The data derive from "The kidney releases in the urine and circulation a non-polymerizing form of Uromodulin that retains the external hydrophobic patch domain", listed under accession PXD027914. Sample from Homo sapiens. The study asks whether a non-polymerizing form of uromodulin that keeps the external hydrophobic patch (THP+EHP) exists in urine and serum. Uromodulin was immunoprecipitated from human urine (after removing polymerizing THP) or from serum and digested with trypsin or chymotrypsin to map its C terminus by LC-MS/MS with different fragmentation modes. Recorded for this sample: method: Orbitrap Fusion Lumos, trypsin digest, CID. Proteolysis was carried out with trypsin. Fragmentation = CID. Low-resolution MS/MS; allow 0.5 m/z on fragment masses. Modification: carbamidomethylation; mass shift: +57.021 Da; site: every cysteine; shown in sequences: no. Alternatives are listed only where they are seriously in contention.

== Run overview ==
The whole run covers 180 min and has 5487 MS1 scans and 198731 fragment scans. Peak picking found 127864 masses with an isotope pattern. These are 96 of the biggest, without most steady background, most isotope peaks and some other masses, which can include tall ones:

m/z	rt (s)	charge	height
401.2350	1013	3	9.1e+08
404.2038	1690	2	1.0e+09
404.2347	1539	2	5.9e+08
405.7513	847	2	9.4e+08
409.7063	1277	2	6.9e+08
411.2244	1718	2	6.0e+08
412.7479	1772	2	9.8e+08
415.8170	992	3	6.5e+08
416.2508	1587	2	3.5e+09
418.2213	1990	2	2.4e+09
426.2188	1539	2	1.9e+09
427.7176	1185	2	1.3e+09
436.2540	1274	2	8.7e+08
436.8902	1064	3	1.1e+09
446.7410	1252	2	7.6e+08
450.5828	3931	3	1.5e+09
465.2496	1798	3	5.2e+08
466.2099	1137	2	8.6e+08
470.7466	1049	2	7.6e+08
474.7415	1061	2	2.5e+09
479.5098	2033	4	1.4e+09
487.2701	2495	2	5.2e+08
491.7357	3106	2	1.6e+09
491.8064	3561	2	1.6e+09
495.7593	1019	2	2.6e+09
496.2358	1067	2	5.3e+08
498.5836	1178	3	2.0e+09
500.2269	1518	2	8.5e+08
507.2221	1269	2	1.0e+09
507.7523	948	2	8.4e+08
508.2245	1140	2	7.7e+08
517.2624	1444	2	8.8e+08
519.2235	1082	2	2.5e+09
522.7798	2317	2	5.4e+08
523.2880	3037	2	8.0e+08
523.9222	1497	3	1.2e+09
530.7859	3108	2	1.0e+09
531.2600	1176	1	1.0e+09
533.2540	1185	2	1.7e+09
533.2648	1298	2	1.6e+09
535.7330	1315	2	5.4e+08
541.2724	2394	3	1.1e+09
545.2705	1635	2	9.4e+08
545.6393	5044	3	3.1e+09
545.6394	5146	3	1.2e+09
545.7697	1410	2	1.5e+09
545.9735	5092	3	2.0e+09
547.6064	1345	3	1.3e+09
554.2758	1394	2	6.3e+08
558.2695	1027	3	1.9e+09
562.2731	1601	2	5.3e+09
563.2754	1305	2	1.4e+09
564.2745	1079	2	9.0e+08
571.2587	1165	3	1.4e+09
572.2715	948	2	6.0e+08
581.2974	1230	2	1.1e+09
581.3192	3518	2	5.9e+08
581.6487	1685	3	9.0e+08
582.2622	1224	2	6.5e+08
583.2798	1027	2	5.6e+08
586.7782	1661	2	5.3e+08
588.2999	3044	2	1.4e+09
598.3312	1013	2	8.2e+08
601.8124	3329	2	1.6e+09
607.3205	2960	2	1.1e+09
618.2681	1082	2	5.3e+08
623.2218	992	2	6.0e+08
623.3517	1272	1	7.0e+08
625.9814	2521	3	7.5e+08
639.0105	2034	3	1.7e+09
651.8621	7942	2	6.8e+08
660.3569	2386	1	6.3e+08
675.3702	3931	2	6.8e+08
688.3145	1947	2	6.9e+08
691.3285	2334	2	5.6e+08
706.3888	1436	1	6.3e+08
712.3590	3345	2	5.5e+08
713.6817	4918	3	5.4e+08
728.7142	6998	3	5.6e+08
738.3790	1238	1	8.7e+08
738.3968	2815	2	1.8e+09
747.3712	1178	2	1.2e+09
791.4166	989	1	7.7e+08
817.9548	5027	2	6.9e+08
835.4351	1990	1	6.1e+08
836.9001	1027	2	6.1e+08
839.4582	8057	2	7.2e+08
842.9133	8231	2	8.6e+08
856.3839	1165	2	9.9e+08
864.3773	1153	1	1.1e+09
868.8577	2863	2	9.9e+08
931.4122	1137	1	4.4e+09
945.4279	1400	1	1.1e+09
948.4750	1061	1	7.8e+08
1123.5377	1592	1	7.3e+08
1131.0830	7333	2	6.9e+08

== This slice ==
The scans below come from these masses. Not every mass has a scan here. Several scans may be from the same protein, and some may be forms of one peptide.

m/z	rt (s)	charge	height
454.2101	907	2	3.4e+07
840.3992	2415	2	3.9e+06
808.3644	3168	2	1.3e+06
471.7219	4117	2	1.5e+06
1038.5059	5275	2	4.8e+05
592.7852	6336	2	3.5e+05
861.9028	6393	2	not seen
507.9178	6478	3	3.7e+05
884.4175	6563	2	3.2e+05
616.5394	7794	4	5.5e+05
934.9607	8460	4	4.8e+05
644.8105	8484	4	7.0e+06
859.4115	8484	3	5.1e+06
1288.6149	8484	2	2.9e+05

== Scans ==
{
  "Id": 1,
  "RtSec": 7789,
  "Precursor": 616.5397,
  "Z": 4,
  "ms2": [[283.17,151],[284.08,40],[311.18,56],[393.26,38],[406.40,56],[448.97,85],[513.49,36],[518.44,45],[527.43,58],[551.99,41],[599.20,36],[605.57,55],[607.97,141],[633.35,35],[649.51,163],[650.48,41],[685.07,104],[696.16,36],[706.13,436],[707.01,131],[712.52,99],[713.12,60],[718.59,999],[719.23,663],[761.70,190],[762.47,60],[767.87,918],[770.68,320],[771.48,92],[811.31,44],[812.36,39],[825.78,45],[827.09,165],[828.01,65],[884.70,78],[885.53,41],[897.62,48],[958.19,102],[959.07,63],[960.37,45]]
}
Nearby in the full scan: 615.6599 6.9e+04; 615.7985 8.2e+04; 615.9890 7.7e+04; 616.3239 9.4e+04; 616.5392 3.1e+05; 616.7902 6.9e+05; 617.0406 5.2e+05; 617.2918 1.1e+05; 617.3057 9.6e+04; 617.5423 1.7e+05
Fragment matches:
  393.26 y_3 +FVK
  960.37 y_7
  649.51 y_10²⁺ +SHL
  706.13 y_11²⁺ +L
  770.68 y_12²⁺ +E
  827.09 y_13²⁺ +L
  884.70 y_14²⁺ +D
  958.19 y_15²⁺ +F
  718.59 y_17³⁺ +TH
  311.18 b_2 +YF
  811.31 b_6
  406.40 b_6²⁺
  527.43 b_8²⁺ +LE
  712.52 y_17-H2O³⁺
  283.17 a_2
  685.07 y_16³⁺ or b_16-H2O³⁺
Match: YFTHFDLELSHLCEYDFVK
Reliability: 99%

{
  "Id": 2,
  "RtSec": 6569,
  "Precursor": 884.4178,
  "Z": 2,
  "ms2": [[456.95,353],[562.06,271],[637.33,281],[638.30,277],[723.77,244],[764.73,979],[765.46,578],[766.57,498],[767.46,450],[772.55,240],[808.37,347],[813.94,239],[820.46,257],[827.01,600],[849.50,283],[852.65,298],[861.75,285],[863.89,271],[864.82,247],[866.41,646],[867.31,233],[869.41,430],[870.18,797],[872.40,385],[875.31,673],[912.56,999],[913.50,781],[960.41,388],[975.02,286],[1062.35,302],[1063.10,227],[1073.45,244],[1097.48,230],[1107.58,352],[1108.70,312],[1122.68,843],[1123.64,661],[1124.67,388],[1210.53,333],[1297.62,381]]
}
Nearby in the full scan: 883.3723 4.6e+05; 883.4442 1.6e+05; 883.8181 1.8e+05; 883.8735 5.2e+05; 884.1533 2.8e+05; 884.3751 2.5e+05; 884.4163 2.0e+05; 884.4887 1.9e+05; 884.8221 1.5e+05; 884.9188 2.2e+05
Fragment matches:
  960.41 y_7
  1073.45 y_8 +L
  1210.53 y_9 +H
  1297.62 y_10 +S
  827.01 y_13²⁺ +LEL
  808.37 b_7
  1097.48 b_9 +CE
  875.31 precursor-H2O²⁺
Match: DLELSHLCEYDFVK
Reliability: 90%

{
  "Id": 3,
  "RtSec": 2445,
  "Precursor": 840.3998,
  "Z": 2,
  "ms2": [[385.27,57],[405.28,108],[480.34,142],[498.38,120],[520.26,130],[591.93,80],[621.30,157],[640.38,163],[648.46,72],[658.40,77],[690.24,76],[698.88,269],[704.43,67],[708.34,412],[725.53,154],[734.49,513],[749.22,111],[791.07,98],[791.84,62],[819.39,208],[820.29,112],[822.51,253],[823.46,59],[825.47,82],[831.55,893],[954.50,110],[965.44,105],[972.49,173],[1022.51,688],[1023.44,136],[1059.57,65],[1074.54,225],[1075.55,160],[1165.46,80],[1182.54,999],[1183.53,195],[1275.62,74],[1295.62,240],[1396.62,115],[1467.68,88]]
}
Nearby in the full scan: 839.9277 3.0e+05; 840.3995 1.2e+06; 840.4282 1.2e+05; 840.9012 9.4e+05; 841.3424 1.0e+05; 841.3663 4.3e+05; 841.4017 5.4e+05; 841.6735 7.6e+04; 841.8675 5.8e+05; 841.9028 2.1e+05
Fragment matches:
  405.28 y_3 +TER
  520.26 y_4 +D
  621.30 y_5 +T
  708.34 y_6 +S
  965.44 y_8 +QE
  1022.51 y_9 +G
  1182.54 y_10 +C
  591.93 y_10²⁺
  1295.62 y_11 +L
  648.46 y_11²⁺
  1396.62 y_12 +T
  698.88 y_12²⁺
  1467.68 y_13 +A
  734.49 y_13²⁺
  791.07 y_14²⁺ +L
  385.27 b_4
  498.38 b_5 +L
  658.40 b_6 +C
  972.49 b_9 +GQE
  1059.57 b_10 +S
  1275.62 b_12 +TD
  819.39 y_7-H2O
  1165.46 y_10-NH3
  725.53 y_13-H2O²⁺
  480.34 b_5-H2O
  640.38 b_6-H2O
  825.47 b_8-H2O
  954.50 b_9-H2O
  831.55 precursor-H2O²⁺
  820.29 y_7-H2O isotope
  1023.44 y_9 isotope
  1183.53 y_10 isotope
Match: VLATLCGQESTDTER
Reliability: 99%

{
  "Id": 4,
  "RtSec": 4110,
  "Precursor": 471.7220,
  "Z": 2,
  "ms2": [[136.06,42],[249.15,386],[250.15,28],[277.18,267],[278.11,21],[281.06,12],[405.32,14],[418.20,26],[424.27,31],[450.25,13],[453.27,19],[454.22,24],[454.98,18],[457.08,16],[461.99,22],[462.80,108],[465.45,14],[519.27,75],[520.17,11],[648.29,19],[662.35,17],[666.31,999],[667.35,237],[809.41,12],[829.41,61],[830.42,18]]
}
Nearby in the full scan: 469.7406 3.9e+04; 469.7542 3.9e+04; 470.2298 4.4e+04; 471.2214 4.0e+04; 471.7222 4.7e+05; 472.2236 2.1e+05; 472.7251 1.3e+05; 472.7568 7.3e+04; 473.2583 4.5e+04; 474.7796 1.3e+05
Fragment matches:
  418.20 y_3 +HFD
  519.27 y_4 +T
  666.31 y_5 +F
  829.41 y_6 +Y
  277.18 b_2 +LY
  424.27 b_3 +F
  662.35 b_5 +TH
  809.41 b_6 +F
  648.29 y_5-H2O
  249.15 a_2
  462.80 precursor-H2O²⁺
  136.06 imm Y
  520.17 y_4 isotope
  667.35 y_5 isotope
  830.42 y_6 isotope
Match: LYFTHFD
Reliability: 99%

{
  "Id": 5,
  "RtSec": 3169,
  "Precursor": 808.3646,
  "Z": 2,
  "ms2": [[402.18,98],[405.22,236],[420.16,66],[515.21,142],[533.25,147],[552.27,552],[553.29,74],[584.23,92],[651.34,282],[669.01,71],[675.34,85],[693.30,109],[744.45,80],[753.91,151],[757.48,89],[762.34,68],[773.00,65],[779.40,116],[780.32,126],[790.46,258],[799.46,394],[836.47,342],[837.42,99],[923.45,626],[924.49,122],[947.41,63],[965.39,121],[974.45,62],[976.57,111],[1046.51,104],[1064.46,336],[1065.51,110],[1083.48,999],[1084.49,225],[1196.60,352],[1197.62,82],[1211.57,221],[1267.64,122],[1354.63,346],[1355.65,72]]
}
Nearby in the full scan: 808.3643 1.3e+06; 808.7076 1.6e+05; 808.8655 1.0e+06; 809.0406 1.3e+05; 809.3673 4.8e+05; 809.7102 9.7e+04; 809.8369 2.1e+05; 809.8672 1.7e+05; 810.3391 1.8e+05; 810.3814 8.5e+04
Fragment matches:
  405.22 y_3 +TQ[Deamidated]R
  552.27 y_4 +F
  651.34 y_5 +V
  779.40 y_6 +Q
  836.47 y_7 +G
  923.45 y_8 +S
  1083.48 y_9 +C
  1196.60 y_10 +L
  1267.64 y_11 +A
  1354.63 y_12 +S
  420.16 b_4
  533.25 b_5 +L
  693.30 b_6 +C
  780.32 b_7 +S
  965.39 b_9 +GQ
  1064.46 b_10 +V
  1211.57 b_11 +F
  669.01 y_12-H2O²⁺
  402.18 b_4-H2O
  515.21 b_5-H2O
  675.34 b_6-H2O
  947.41 b_9-H2O
  1046.51 b_10-H2O
  799.46 precursor-H2O²⁺
  553.29 y_4 isotope
  924.49 y_8 isotope
  1084.49 y_9 isotope
  1197.62 y_10 isotope
  1355.65 y_12 isotope
Match: TCSALCSGQVFTQ[Deamidated]R
Reliability: 95%

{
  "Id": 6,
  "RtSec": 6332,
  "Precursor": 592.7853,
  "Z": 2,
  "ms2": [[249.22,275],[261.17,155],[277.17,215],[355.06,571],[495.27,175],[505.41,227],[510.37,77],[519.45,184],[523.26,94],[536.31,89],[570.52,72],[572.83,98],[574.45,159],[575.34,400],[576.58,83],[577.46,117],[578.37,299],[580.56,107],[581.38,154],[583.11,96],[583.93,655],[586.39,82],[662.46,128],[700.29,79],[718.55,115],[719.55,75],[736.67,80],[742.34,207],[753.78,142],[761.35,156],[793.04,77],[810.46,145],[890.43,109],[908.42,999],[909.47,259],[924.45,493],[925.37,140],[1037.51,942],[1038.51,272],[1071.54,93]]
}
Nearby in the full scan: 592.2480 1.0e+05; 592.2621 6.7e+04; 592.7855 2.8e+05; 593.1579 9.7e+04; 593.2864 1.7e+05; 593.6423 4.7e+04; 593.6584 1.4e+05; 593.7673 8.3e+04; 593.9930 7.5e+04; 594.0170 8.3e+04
Against scan 4, this peptide measures about 242.13 Da heavier. Shared peaks include that scan's b_2 and b_5. Moved by the same mass: scan 4's y_4 to 761.35 (y_6 here), y_5 to 908.42 (y_7 here), y_6 to 1071.54 (y_8 here).
Fragment matches:
  261.17 y_2 +LE
  523.26 y_4 +FD
  761.35 y_6 +TH
  908.42 y_7 +F
  1071.54 y_8 +Y
  536.31 y_8²⁺
  277.17 b_2 +LY
  662.46 b_5 +FTH
  924.45 b_7 +FD
  1037.51 b_8 +L
  519.45 b_8²⁺
  890.43 y_7-H2O
  510.37 b_8-H2O²⁺
  249.22 a_2
  583.93 precursor-H2O²⁺
  909.47 y_7 isotope
  925.37 b_7 isotope
  1038.51 b_8 isotope
Match: LYFTHFDLE
Reliability: 99%

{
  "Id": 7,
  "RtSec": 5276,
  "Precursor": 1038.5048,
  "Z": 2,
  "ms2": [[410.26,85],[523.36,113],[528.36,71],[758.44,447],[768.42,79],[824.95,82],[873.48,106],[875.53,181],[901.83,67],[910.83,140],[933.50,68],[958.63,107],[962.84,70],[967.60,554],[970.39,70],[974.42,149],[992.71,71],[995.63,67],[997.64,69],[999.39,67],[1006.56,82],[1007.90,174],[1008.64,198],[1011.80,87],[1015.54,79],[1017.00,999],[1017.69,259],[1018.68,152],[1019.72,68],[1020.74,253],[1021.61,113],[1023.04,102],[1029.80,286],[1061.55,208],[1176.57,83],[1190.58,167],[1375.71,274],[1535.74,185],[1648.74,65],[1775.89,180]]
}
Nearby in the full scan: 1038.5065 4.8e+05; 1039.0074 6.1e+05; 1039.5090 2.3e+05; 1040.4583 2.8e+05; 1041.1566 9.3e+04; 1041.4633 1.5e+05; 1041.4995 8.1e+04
Fragment matches:
  528.36 y_5
  873.48 y_8 +DTE
  974.42 y_9 +T
  1061.55 y_10 +S
  1190.58 y_11 +E
  1375.71 y_13 +GQ
  1535.74 y_14 +C
  768.42 y_14²⁺
  1648.74 y_15 +L
  824.95 y_15²⁺
  875.53 y_16²⁺ +T
  910.83 y_17²⁺ +A
  967.60 y_18²⁺ +L
  1015.54 b_9
  1775.89 b_16
  901.83 y_17-H2O²⁺
  958.63 y_18-H2O²⁺
  410.26 b_4-H2O
  523.36 b_5-H2O
  997.64 b_9-H2O
  758.44 y_7 or b_7
  1029.80 precursor-H2O²⁺
Match: [Carbamyl]-VLATLCGQESTDTERAPGK
Reliability: 85%
Other candidates: other 15%

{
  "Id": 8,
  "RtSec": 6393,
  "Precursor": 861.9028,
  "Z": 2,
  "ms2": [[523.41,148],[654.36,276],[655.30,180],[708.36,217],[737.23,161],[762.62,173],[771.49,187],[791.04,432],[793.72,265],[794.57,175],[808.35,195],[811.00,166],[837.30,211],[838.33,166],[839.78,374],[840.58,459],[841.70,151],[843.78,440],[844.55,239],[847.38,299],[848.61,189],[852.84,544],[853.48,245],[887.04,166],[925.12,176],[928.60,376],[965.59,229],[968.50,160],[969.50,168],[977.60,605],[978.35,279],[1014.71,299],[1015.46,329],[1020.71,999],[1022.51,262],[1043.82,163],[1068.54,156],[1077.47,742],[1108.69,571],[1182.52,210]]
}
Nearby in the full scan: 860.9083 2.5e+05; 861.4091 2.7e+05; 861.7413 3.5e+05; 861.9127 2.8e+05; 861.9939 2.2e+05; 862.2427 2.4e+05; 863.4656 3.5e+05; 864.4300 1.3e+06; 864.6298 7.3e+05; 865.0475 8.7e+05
Fragment matches:
  708.36 y_6
  837.30 y_7 +E
  965.59 y_8 +Q
  1022.51 y_9 +G
  1182.52 y_10 +C
  791.04 y_14²⁺
  1015.46 b_9
  523.41 b_5-H2O
  852.84 precursor-H2O²⁺
Match: [Carbamyl]-VLATLCGQESTDTER
Reliability: 35%
Other candidates: other 65%

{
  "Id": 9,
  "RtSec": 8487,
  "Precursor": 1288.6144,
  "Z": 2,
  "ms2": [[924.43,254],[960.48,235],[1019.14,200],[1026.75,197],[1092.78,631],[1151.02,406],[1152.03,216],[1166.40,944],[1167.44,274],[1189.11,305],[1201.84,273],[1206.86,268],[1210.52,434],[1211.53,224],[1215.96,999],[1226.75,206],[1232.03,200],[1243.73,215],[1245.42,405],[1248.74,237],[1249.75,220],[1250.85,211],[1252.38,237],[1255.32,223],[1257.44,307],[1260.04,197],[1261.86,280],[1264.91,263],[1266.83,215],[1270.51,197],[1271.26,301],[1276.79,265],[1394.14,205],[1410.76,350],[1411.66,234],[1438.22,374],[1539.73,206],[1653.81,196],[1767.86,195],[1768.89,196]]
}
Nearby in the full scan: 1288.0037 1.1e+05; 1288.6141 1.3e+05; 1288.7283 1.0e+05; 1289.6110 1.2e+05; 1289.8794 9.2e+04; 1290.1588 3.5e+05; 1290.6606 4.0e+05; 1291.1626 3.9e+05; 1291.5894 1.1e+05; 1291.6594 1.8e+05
Fragment matches:
  960.48 y_7
  1210.52 y_9 +HL
  1410.76 y_11 +LS
  1539.73 y_12 +E
  1767.86 y_14 +DL
  1026.75 y_16²⁺ +HF
  1151.02 y_18²⁺ +FT
  1232.03 y_19²⁺ +Y
  924.43 b_7
  1166.40 b_9 +LE
  1092.78 b_17²⁺
  1167.44 b_9 isotope
  1211.53 y_9 isotope
  1411.66 y_11 isotope
  1768.89 y_14 isotope
Match: LYFTHFDLELSHLCEYDFVK
Reliability: 99%

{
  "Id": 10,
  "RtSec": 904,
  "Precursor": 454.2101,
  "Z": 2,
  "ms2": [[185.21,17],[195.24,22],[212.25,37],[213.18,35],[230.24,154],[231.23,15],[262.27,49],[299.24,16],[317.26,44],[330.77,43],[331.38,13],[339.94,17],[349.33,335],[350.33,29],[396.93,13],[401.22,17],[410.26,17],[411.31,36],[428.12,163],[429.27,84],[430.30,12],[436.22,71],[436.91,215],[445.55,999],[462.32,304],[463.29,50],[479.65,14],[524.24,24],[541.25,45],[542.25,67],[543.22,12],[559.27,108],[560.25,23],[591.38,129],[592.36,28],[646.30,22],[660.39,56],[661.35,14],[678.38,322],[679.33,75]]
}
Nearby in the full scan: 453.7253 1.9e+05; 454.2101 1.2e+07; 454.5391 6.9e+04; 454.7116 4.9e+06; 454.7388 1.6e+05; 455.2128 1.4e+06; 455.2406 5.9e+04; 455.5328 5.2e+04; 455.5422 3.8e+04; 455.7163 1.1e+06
Fragment matches:
  262.27 y_2 +SR
  349.33 y_3 +S
  462.32 y_4 +I
  591.38 y_5 +E
  678.38 y_6 +S
  230.24 b_2 +N[Deamidated]N
  317.26 b_3 +S
  559.27 b_5 +EI
  646.30 b_6 +S
  660.39 y_6-H2O
  212.25 b_2-H2O
  428.12 b_4-H2O
  541.25 b_5-H2O
  542.25 b_5-NH3
  445.55 precursor-H2O²⁺
  350.33 y_3 isotope
  463.29 y_4 isotope
  543.22 b_5-NH3 isotope
  560.25 b_5 isotope
  592.36 y_5 isotope
  679.33 y_6 isotope
Match: N[Deamidated]NSEISSR
Reliability: 65%
Other candidates: NN[Deamidated]SEISSR 35%

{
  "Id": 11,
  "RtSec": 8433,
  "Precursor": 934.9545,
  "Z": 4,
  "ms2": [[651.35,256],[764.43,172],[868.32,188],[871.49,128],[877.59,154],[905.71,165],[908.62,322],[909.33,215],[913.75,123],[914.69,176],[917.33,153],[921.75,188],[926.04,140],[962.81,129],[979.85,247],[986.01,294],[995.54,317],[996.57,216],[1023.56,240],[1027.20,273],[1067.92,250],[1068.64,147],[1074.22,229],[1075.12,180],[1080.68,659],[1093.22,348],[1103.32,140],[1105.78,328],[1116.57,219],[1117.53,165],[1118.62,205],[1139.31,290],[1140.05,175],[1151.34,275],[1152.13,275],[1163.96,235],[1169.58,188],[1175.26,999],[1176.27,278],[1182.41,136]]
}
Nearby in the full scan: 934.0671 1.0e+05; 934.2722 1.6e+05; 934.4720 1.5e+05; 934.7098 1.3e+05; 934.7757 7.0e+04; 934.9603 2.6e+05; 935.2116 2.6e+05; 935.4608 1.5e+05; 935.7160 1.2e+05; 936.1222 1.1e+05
Fragment matches:
  651.35 y_5
  764.43 y_6 +L
  995.54 y_9 +GSS
  1080.68 y_29³⁺
  1152.13 y_31³⁺ +TL
  1105.78 b_31³⁺
  1116.57 b_21²⁺ or y_20²⁺
  996.57 y_9 isotope
Match: VLATLCGQ[Deamidated]ESTDTERAPGKDTFYSLGSSLDITFR
Reliability: 35%
Other candidates: VLATLCGQESTDTER[Deamidated]APGKDTFYSLGSSLDITFR 10%; VLATLCGQESTDTERAPGKDTFYSLGSSLDITFR picked at isotope +1 5%; other 50%

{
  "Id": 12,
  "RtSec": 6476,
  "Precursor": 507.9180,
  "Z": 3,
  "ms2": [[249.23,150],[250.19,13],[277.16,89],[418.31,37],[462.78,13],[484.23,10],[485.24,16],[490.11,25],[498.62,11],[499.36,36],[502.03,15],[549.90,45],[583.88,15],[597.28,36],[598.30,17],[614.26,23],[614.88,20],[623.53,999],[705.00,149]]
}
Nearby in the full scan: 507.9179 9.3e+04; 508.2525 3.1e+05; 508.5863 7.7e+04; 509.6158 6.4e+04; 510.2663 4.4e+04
Relative to scan 9, this peptide measures about 1054.48 Da lighter. Moved by the same mass, divided by the ion's charge: that scan's y_16²⁺ to 499.36 (y_8²⁺ here), y_18²⁺ to 623.53 (y_10²⁺ here), y_19²⁺ to 705.00 (y_11²⁺ here).
Fragment matches:
  499.36 y_8²⁺
  549.90 y_9²⁺ +T
  623.53 y_10²⁺ +F
  705.00 y_11²⁺ +Y
  277.16 b_2 +LY
  614.26 y_10-H2O²⁺
  249.23 a_2
Match: LYFTHFDLELSH
Reliability: 99%

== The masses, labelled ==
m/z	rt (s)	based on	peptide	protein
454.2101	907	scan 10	N[Deamidated]NSEISSR (site uncertain)	-
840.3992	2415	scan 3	VLATLCGQESTDTER	MASP2
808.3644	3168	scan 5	TCSALCSGQVFTQ[Deamidated]R	MASP2
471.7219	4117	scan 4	LYFTHFD	MASP2
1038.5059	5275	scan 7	[Carbamyl]-VLATLCGQESTDTERAPGK	MASP2
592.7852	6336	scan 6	LYFTHFDLE	MASP2
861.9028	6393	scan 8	[Carbamyl]-VLATLCGQESTDTER (only a guess)	MASP2, if the peptide is right
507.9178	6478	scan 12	LYFTHFDLELSH	MASP2
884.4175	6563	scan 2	DLELSHLCEYDFVK	MASP2
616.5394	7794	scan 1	YFTHFDLELSHLCEYDFVK	MASP2
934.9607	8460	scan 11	VLATLCGQ[Deamidated]ESTDTERAPGKDTFYSLGSSLDITFR (only a guess)	MASP2, if the peptide is right
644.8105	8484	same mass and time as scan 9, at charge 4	LYFTHFDLELSHLCEYDFVK	MASP2
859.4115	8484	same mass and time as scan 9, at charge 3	LYFTHFDLELSHLCEYDFVK	MASP2
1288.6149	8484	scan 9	LYFTHFDLELSHLCEYDFVK	MASP2

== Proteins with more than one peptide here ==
- Scans 1, 2, 3, 4, 5, 6, 7, 9 and 12: 9 peptides of Mannan-binding lectin serine protease 2 (MASP2, O00187). These scans cover residues 59-78, 85-103 and 179-192 of its 686 residues. Scans 8 and 11 may belong here too.